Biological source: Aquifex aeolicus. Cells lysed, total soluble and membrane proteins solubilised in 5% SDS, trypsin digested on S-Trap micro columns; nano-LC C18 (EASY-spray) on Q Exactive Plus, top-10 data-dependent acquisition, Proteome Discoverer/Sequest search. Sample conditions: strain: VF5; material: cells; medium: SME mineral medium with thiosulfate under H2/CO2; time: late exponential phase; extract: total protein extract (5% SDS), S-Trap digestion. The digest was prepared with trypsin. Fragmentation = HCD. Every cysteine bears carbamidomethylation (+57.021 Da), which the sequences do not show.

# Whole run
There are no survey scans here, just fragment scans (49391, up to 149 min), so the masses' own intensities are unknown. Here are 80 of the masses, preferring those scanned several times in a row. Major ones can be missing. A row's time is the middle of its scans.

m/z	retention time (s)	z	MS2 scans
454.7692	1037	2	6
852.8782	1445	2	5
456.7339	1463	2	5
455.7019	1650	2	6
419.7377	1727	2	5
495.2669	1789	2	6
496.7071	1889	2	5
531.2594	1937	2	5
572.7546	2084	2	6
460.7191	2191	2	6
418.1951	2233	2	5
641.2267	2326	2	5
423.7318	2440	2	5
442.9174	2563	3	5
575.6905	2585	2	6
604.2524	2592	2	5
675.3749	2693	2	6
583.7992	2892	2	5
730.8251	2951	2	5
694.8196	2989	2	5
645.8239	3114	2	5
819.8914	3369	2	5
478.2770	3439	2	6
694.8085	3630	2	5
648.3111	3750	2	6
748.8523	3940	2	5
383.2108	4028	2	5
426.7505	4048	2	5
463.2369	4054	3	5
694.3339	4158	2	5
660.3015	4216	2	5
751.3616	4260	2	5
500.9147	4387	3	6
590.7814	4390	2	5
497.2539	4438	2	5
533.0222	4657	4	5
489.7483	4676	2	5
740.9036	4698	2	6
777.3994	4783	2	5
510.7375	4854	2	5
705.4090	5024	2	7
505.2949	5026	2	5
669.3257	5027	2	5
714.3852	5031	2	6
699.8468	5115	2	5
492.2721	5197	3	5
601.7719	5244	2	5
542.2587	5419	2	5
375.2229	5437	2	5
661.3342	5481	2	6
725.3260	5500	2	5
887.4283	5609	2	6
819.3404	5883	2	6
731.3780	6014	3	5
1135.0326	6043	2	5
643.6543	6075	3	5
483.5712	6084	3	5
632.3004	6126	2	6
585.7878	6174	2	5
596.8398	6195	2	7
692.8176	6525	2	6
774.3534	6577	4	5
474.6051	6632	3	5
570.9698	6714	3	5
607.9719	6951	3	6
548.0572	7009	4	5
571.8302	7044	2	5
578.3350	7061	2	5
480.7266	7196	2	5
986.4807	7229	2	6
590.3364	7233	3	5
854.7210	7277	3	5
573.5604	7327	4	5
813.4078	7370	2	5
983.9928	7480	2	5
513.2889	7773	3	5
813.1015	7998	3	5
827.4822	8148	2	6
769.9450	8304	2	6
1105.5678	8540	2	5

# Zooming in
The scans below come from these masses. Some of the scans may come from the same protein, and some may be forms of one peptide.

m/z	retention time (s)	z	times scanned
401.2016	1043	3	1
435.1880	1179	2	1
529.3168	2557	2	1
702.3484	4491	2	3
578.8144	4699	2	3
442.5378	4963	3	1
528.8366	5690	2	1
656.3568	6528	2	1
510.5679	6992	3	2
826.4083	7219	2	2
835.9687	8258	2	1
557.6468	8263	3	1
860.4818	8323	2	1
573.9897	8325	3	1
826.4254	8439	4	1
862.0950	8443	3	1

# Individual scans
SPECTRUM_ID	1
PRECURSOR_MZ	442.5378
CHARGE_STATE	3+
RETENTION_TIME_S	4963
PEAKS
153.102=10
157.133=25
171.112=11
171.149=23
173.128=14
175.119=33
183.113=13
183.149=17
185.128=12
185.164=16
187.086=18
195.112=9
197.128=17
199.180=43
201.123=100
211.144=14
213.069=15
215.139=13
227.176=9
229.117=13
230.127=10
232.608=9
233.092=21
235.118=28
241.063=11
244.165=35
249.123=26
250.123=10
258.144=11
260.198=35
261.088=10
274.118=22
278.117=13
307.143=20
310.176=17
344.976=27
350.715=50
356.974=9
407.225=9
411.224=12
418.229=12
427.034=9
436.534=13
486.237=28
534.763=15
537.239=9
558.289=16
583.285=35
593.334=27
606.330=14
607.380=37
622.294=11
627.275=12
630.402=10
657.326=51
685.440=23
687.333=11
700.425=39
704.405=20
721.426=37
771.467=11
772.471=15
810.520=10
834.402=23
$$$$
Possible peptides:
- CPPHFEFTYK - good, 90%
From: Quinolinate synthase (nadA, O67730)
What each peak is: 310.176 = y2; 411.224 = y3; 436.534 = precursor-H2O+++; 486.237 = y7++; 534.763 = y8++; 558.289 = y4; 583.285 = y9++; 687.333 = y5; 834.402 = y6

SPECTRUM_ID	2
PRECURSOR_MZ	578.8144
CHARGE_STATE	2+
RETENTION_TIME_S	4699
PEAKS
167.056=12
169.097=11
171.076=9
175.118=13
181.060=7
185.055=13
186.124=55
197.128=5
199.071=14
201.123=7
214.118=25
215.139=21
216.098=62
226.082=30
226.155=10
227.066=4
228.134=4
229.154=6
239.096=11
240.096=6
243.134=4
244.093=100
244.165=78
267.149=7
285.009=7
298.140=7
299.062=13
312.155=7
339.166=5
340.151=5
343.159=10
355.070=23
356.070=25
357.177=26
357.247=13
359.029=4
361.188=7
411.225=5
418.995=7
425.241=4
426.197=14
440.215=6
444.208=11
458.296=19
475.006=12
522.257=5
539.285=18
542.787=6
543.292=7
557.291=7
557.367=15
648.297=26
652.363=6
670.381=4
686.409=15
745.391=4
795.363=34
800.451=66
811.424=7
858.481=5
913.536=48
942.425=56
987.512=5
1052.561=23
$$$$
Possible peptides:
- NEINEVTLPK - firm, 99%
From: Quinolinate synthase (nadA, O67730)
What each peak is: 197.128 = int. TL-H2O; 201.123 = int. VT; 215.139 = int. TL; 216.098 = a2; 226.082 = b2-H2O; 226.155 = y2-H2O; 227.066 = b2-NH3; 228.134 = int. IN; 243.134 = int. EI; 244.093 = b2; 244.165 = y2; 339.166 = b3-H2O; 340.151 = b3-NH3; 343.159 = int. NEV; 357.177 = b3; 357.247 = y3; 444.208 = int. NEVT; 458.296 = y4; 557.367 = y5; 686.409 = y6; 800.451 = y7; 913.536 = y8
Another precursor seems to contribute: NVFFGSEAER (2+, m/z 578.28): 175.118 = y1; 214.118 = b2; 361.188 = b3; 648.297 = y6; 795.363 = y7; 942.425 = y8

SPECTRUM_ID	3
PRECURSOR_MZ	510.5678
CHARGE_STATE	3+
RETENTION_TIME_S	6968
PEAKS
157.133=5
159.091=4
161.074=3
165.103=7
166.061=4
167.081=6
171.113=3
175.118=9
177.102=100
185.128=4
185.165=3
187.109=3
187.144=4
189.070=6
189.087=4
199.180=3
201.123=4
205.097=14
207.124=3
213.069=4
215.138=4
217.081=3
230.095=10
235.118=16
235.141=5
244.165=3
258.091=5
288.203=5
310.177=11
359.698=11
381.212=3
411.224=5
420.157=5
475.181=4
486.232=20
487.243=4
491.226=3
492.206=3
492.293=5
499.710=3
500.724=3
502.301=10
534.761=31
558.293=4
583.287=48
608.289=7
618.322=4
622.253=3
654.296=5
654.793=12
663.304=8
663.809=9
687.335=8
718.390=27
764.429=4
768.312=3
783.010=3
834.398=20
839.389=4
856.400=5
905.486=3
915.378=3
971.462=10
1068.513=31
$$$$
Against scan 1, the neutral mass is about 204.09 Da heavier. The peaks in common include scan 1's y2, y3, y4, y5, y6, y7++, y8++ and y9++.
Possible peptides:
- GFCPPHFEFTYK - firm, 99%
From: Quinolinate synthase (nadA, O67730)
What each peak is: 177.102 = a2; 205.097 = b2; 207.124 = int. PH-CO; 230.095 = int. CP-CO; 235.118 = int. PH; 258.091 = int. CP; 310.177 = y2; 411.224 = y3; 486.232 = y7++; 492.206 = int. CPPH; 534.761 = y8++; 558.293 = y4; 583.287 = y9++; 654.296 = y10-H2O++; 654.793 = y10-NH3++; 663.304 = y10++; 663.809 = y10++ isotope; 687.335 = y5; 834.398 = y6; 971.462 = y7; 1068.513 = y8

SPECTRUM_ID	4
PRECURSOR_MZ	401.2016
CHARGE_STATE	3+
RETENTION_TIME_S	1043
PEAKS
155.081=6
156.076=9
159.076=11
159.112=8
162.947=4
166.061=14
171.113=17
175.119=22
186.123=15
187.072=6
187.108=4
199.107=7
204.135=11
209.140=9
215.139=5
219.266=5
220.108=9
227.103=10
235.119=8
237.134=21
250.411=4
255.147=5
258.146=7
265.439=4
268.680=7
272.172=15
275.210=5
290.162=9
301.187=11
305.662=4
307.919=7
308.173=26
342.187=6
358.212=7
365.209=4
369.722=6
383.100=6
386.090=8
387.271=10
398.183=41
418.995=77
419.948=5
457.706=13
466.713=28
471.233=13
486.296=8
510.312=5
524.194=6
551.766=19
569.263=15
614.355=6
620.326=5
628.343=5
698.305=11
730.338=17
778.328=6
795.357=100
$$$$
Possible peptides:
- VAVHPECHPR - firm, 99%
From: Quinolinate synthase (nadA, O67730)
What each peak is: 171.113 = b2; 175.119 = y1; 255.147 = y2-NH3; 272.172 = y2; 308.173 = int. AVH; 398.183 = y6++; 457.706 = y7-H2O++; 466.713 = y7++; 524.194 = int. HPEC; 551.766 = y9++; 569.263 = y4; 698.305 = y5; 778.328 = y6-NH3; 795.357 = y6

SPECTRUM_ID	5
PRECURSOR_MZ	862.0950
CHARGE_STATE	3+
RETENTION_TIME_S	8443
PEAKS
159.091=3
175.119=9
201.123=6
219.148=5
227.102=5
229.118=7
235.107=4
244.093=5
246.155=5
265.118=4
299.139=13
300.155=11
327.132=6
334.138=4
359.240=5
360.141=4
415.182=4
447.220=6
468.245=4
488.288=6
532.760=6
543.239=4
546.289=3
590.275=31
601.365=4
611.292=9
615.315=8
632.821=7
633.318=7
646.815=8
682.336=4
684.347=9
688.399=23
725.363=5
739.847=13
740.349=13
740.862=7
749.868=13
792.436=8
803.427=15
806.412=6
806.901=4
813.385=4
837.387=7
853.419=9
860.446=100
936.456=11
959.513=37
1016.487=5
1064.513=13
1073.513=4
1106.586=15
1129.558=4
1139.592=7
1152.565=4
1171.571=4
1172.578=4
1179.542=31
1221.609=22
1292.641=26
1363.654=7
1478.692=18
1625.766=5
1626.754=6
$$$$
Possible peptides:
- YYQRPEVQDIADFVGDSLELAR - firm, 99%
From: Quinolinate synthase (nadA, O67730)
What each peak is: 175.119 = y1; 201.123 = int. SL; 227.102 = int. PE; 229.118 = int. EV; 244.093 = int. QD; 246.155 = y2; 299.139 = a2; 300.155 = int. DIA; 327.132 = b2; 334.138 = int. ADF; 359.240 = y3; 415.182 = int. DIAD; 447.220 = int. IADF; 488.288 = y4; 532.760 = b8++; 590.275 = b9++; 601.365 = y5; 611.292 = b4; 646.815 = b10++; 682.336 = b11++; 688.399 = y6; 739.847 = b12++; 740.349 = b12++ isotope; 803.427 = y7; 813.385 = b13++; 837.387 = b6; 860.446 = y8; 936.456 = b7; 959.513 = y9; 1064.513 = b8; 1106.586 = y10; 1179.542 = b9; 1221.609 = y11; 1292.641 = precursor++; 1363.654 = b11; 1478.692 = b12; 1625.766 = b13

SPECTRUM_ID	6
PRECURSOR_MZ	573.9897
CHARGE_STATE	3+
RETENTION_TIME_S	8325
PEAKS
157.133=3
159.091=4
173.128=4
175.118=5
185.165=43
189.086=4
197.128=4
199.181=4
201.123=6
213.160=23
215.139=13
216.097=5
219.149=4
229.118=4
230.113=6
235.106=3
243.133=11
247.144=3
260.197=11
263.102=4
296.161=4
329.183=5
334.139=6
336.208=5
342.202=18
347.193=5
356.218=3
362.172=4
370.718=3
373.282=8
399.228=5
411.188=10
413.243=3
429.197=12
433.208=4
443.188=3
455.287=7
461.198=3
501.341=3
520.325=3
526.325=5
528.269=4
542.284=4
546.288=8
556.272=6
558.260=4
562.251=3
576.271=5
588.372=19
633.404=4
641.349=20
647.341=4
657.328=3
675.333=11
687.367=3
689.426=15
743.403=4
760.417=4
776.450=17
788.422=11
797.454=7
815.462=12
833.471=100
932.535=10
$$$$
Possible peptides:
- VIELADFVGSTSQILK - firm, 99%
From: Quinolinate synthase (nadA, O67730)
What each peak is: 185.165 = a2; 189.086 = int. ST; 213.160 = b2; 215.139 = int. IE-CO; 216.097 = int. SQ; 219.149 = int. FV-CO; 235.106 = int. DF-CO; 243.133 = int. IE; 247.144 = int. FV; 260.197 = y2; 263.102 = int. DF; 329.183 = int. SQI; 334.139 = int. ADF; 336.208 = y6-H2O++; 342.202 = b3; 356.218 = int. IEL; 362.172 = int. DFV; 373.282 = y3; 429.197 = int. ELAD; 433.208 = int. ADFV; 455.287 = b4; 501.341 = y4; 526.325 = b5; 588.372 = y5; 641.349 = b6; 689.426 = y6; 776.450 = y7; 788.422 = b7; 815.462 = y8-H2O; 833.471 = y8; 932.535 = y9

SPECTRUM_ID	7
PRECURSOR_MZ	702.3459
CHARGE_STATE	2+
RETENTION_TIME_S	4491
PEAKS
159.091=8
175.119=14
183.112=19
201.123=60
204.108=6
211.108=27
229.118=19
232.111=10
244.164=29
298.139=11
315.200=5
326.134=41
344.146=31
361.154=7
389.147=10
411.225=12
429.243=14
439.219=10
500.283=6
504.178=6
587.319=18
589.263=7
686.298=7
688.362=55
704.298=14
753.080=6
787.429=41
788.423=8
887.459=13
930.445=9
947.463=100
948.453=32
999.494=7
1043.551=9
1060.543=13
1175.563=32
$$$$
Possible peptides:
- EVDICVTSANAPK - firm, 99%
From: Quinolinate synthase (nadA, O67730)
What each peak is: 201.123 = a2; 211.108 = b2-H2O; 229.118 = b2; 244.164 = y2; 315.200 = y3; 326.134 = b3-H2O; 344.146 = b3; 361.154 = int. CVT; 389.147 = int. DIC; 429.243 = y4; 439.219 = b4-H2O; 500.283 = y5; 587.319 = y6; 688.362 = y7; 787.429 = y8; 930.445 = y9-NH3; 947.463 = y9; 1060.543 = y10; 1175.563 = y11

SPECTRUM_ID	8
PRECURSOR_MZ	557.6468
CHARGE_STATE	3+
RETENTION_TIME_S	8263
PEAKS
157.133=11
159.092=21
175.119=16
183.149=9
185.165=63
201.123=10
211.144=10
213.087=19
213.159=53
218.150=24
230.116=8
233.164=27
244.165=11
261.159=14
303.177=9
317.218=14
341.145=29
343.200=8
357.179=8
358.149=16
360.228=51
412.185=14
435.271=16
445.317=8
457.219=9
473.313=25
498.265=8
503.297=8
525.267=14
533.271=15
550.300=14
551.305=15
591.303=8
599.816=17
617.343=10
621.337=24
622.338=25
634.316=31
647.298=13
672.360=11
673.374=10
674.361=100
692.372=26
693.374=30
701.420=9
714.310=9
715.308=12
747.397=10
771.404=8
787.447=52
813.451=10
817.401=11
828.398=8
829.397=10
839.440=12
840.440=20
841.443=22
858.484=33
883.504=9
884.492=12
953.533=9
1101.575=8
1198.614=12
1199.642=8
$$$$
Possible peptides:
- IVFLPDQALGNWVAK - firm, 99%
From: Quinolinate synthase (nadA, O67730)
What each peak is: 159.092 = immonium W; 183.149 = int. LP-CO; 185.165 = a2; 201.123 = y2-NH3; 211.144 = int. LP; 213.087 = int. PD; 213.159 = b2; 218.150 = y2; 233.164 = int. FL-CO; 261.159 = int. FL; 317.218 = y3; 341.145 = int. PDQ; 358.149 = int. GNW; 360.228 = b3; 412.185 = int. PDQA; 445.317 = a4; 457.219 = int. GNWV; 473.313 = b4; 503.297 = y4; 525.267 = int. PDQAL; 591.303 = y11-NH3++; 599.816 = y11++; 617.343 = y5; 674.361 = y6; 787.447 = y7; 813.451 = b7; 858.484 = y8; 884.492 = b8; 1101.575 = y10; 1198.614 = y11

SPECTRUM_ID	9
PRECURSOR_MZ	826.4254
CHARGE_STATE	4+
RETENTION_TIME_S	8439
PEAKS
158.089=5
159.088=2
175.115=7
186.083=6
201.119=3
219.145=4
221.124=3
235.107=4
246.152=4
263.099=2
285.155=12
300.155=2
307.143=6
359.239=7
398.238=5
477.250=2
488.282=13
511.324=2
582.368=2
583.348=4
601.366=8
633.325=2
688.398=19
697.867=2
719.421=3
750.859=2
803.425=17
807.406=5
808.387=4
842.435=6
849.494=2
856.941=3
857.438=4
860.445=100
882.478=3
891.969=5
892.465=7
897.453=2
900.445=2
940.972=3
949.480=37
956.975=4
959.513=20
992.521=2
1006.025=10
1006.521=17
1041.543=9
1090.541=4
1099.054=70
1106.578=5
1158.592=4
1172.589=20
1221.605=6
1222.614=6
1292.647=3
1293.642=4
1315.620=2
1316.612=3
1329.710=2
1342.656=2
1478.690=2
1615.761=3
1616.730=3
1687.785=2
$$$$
Relative to scan 5, this peptide measures about 718.41 Da heavier. Shared peaks include scan 5's y4, y5, y6, y7, y8, y9, y10 and y11. Shifted by that mass, divided by the ion's charge: scan 5's b4 to 1329.710 (b11 here), b8++ to 891.969 (b15++ here), b9++ to 949.480 (b16++ here), b10++ to 1006.025 (b17++ here), b11++ to 1041.543 (b18++ here).
Possible peptides:
- NAVILAHYYQRPEVQDIADFVGDSLELAR - firm, 99%
From: Quinolinate synthase (nadA, O67730)
What each peak is: 285.155 = b3; 300.155 = int. DIA; 359.239 = y3; 398.238 = b4; 488.282 = y4; 511.324 = b5; 582.368 = b6; 583.348 = y5-H2O; 601.366 = y5; 633.325 = b16+++; 688.398 = y6; 719.421 = b7; 803.425 = y7; 842.435 = y8-H2O; 860.445 = y8; 882.478 = b8; 891.969 = b15++; 892.465 = b15++ isotope; 940.972 = b16-NH3++; 949.480 = b16++; 959.513 = y9; 1006.025 = b17++; 1006.521 = b17++ isotope; 1041.543 = b18++; 1090.541 = b19-NH3++; 1099.054 = b19++; 1106.578 = y10; 1172.589 = b20++; 1221.605 = y11; 1222.614 = y11 isotope; 1292.647 = y12; 1293.642 = y12 isotope; 1329.710 = b11; 1342.656 = b24-H2O++

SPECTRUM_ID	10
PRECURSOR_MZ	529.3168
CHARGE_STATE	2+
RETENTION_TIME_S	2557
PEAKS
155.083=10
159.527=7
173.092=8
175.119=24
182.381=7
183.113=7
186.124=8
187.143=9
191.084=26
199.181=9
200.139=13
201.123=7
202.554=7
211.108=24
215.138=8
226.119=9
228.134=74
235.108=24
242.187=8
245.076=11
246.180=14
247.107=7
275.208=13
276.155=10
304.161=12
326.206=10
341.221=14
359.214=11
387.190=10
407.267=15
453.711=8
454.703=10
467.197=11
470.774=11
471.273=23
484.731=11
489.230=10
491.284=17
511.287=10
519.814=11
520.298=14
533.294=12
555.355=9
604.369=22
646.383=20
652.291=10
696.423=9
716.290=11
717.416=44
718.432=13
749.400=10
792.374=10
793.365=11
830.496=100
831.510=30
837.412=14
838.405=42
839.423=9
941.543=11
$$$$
Possible peptides:
- VQLALKEEK - firm, 99%
From: Quinolinate synthase (nadA, O67730)
What each peak is: 200.139 = a2; 211.108 = b2-NH3; 228.134 = b2; 242.187 = int. LK; 276.155 = y2; 341.221 = b3; 359.214 = y6++; 387.190 = y3-H2O; 470.774 = y8-H2O++; 471.273 = y8-NH3++; 533.294 = y4; 646.383 = y5; 717.416 = y6; 830.496 = y7; 941.543 = y8-NH3

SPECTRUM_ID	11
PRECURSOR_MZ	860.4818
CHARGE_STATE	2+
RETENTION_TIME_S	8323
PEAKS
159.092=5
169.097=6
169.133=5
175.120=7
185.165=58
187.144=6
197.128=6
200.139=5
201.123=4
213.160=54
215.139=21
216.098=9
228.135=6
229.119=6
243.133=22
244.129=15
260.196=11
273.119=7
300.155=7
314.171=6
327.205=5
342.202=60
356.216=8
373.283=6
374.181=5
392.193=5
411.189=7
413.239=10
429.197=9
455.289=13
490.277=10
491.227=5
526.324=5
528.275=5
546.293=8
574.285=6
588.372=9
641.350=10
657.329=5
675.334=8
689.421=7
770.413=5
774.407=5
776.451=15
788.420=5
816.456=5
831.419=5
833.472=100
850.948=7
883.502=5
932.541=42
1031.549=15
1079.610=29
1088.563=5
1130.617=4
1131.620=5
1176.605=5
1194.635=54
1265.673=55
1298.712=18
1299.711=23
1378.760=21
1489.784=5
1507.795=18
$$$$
Same neutral mass as scan 6, in a different charge state and at about the same time. The peaks in common include scan 6's b7, y2, y3, y5, y6, y7, y8 and y9.
Possible peptides:
- VIELADFVGSTSQILK - firm, 99%
From: Quinolinate synthase (nadA, O67730)
What each peak is: 185.165 = a2; 213.160 = b2; 215.139 = int. IE-CO; 216.098 = int. SQ; 243.133 = int. IE; 244.129 = int. VGS; 260.196 = y2; 300.155 = int. LAD; 314.171 = int. ELA; 342.202 = b3; 356.216 = int. IEL; 373.283 = y3; 429.197 = int. ELAD; 455.289 = b4; 526.324 = b5; 588.372 = y5; 641.350 = b6; 689.421 = y6; 770.413 = b7-H2O; 776.451 = y7; 788.420 = b7; 833.472 = y8; 932.541 = y9; 1031.549 = b10; 1079.610 = y10; 1194.635 = y11; 1265.673 = y12; 1378.760 = y13; 1489.784 = y14-H2O; 1507.795 = y14

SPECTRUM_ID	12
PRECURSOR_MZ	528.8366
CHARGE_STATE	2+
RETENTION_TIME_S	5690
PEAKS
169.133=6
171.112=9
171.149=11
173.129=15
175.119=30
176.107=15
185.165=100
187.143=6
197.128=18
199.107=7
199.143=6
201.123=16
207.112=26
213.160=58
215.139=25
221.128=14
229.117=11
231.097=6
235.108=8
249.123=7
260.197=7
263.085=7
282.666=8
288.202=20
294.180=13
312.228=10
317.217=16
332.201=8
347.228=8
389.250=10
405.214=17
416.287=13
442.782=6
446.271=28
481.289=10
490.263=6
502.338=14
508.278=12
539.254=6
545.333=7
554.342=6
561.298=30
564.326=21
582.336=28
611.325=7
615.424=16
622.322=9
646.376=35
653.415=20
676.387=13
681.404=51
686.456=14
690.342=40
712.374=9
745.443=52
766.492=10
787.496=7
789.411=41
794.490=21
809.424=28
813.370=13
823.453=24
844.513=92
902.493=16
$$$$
Possible peptides:
- VIVVTEVGLK - firm, 99%
From: Quinolinate synthase (nadA, O67730)
What each peak is: 185.165 = a2; 213.160 = b2; 260.197 = y2; 312.228 = b3; 317.217 = y3; 416.287 = y4; 545.333 = y5; 646.376 = y6; 745.443 = y7; 844.513 = y8

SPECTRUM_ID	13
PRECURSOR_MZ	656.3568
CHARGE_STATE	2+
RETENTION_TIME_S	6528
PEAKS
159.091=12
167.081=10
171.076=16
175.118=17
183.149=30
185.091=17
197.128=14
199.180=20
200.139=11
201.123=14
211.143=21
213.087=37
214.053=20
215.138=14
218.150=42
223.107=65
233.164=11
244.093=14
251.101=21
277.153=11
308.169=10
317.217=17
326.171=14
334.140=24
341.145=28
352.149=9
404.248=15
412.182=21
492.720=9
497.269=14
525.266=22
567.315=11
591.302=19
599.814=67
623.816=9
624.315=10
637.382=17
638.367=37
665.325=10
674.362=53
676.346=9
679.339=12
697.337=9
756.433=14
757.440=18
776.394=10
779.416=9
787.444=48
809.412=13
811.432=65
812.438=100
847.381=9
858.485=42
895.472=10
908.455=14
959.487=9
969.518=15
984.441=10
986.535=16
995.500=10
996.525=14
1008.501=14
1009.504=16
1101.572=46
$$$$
Relative to scan 8, the neutral mass is about 359.22 Da lighter. Shared peaks include that scan's y2, y3, y6, y7, y8, y10 and y11++. Moved by the same mass: scan 8's b8 to 525.266 (b5 here).
Possible peptides:
- LPDQALGNWVAK - firm, 99%
From: Quinolinate synthase (nadA, O67730)
What each peak is: 159.091 = immonium W; 183.149 = a2; 200.139 = y2-H2O; 201.123 = y2-NH3; 211.143 = b2; 218.150 = y2; 317.217 = y3; 326.171 = b3; 341.145 = int. PDQ; 412.182 = int. PDQA; 497.269 = a5; 525.266 = b5; 591.302 = y11-NH3++; 599.814 = y11++; 674.362 = y6; 787.444 = y7; 809.412 = b8; 858.485 = y8; 969.518 = y9-NH3; 986.535 = y9; 995.500 = b9; 1101.572 = y10

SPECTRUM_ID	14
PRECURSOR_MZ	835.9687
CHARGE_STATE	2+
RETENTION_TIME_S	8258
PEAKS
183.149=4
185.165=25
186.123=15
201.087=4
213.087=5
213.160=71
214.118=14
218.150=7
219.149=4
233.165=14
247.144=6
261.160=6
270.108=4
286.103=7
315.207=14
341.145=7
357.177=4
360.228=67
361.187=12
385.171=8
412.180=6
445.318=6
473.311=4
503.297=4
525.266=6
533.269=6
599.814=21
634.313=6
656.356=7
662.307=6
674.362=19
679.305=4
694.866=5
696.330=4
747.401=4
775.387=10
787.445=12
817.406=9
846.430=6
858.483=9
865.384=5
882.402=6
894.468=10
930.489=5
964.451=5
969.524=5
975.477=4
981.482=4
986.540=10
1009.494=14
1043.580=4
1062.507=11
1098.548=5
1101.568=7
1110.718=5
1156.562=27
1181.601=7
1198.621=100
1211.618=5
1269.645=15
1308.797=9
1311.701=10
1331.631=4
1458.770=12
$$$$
The same neutral mass as scan 8, at another charge and at about the same time. Recurring here: that scan's y2, y4, y6, y7, y8, y10, y11 and y11++.
Possible peptides:
- IVFLPDQALGNWVAK - firm, 99%
From: Quinolinate synthase (nadA, O67730)
What each peak is: 185.165 = a2; 213.087 = int. PD; 213.160 = b2; 218.150 = y2; 219.149 = int. VF-CO; 233.165 = int. FL-CO; 247.144 = int. VF; 261.160 = int. FL; 341.145 = int. PDQ; 360.228 = b3; 412.180 = int. PDQA; 445.318 = a4; 473.311 = b4; 503.297 = y4; 525.266 = int. PDQAL; 599.814 = y11++; 656.356 = y12++; 674.362 = y6; 787.445 = y7; 858.483 = y8; 986.540 = y9; 1101.568 = y10; 1181.601 = y11-NH3; 1198.621 = y11; 1311.701 = y12; 1458.770 = y13

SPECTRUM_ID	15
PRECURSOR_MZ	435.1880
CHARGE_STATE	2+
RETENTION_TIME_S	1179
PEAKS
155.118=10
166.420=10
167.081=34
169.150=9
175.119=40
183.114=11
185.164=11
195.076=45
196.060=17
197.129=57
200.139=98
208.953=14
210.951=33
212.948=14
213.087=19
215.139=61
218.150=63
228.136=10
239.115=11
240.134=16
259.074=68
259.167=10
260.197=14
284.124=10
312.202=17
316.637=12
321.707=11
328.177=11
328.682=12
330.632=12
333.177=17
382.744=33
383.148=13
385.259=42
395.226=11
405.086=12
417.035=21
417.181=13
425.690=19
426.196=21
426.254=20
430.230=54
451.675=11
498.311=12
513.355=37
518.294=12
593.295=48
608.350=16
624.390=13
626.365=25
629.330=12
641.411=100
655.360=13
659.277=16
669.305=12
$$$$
Possible peptides:
- EM[Oxidation]YPDAK - firm, 98%
From: Quinolinate synthase (nadA, O67730)
What each peak is: 200.139 = y2-H2O; 213.087 = b2-CH4SO; 218.150 = y2; 259.074 = b2-H2O; 333.177 = y3; 430.230 = y4; 593.295 = y5

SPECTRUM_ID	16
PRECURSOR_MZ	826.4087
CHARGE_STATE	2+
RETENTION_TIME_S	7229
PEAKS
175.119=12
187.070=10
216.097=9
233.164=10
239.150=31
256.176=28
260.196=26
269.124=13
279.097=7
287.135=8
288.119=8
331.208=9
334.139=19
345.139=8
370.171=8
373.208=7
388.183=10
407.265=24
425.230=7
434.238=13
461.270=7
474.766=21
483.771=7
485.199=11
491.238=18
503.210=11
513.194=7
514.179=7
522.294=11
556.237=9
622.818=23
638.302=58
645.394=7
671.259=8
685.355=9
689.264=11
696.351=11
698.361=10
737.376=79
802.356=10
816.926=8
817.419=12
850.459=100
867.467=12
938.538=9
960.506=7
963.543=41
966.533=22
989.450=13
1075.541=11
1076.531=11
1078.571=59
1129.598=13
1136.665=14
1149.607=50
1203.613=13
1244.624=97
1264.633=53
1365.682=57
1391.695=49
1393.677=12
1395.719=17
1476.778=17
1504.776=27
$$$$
Possible peptides:
- ASQTDADIIVFCGVR - firm, 99%
From: Quinolinate synthase (nadA, O67730)
What each peak is: 175.119 = y1; 187.070 = int. DA; 216.097 = int. SQ; 269.124 = b3-H2O; 287.135 = b3; 288.119 = int. TDA; 331.208 = y3; 345.139 = int. QTD; 370.171 = b4-H2O; 388.183 = b4; 485.199 = b5-H2O; 491.238 = y4; 503.210 = b5; 556.237 = b6-H2O; 638.302 = y5; 671.259 = b7-H2O; 737.376 = y6; 802.356 = b8; 850.459 = y7; 963.543 = y8; 1078.571 = y9; 1149.607 = y10; 1264.633 = y11; 1365.682 = y12
Another precursor seems to contribute: VRPGVEQTVYDFIK (2+, m/z 825.94): 256.176 = b2; 260.196 = y2; 407.265 = y3; 522.294 = y4; 685.355 = y5; 867.467 = b8; 966.533 = b9; 1129.598 = b10; 1244.624 = b11; 1391.695 = b12; 1395.719 = y12; 1504.776 = b13

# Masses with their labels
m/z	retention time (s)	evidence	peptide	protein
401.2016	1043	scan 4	VAVHPECHPR	nadA
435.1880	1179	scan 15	EM[Oxidation]YPDAK	nadA
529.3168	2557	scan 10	VQLALKEEK	nadA
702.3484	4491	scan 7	EVDICVTSANAPK	nadA
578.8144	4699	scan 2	NEINEVTLPK	nadA
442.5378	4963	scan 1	CPPHFEFTYK	nadA
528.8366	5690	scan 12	VIVVTEVGLK	nadA
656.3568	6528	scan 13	LPDQALGNWVAK	nadA
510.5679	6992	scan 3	GFCPPHFEFTYK	nadA
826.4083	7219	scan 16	ASQTDADIIVFCGVR	nadA
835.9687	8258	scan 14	IVFLPDQALGNWVAK	nadA
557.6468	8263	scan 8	IVFLPDQALGNWVAK	nadA
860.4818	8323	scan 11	VIELADFVGSTSQILK	nadA
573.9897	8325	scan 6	VIELADFVGSTSQILK	nadA
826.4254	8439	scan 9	NAVILAHYYQRPEVQDIADFVGDSLELAR	nadA
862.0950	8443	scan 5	YYQRPEVQDIADFVGDSLELAR	nadA

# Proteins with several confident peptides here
- Scans 1, 2, 3, 4, 5, 6, 7, 8, 9, 10, 11, 12, 13, 14, 15 and 16: 14 peptides of Quinolinate synthase (nadA, O67730). These scans cover residues 2-10, 32-60, 62-76, 136-148, 158-172, 184-195, 202-234, 244-253 and 296-305 of its 322 residues.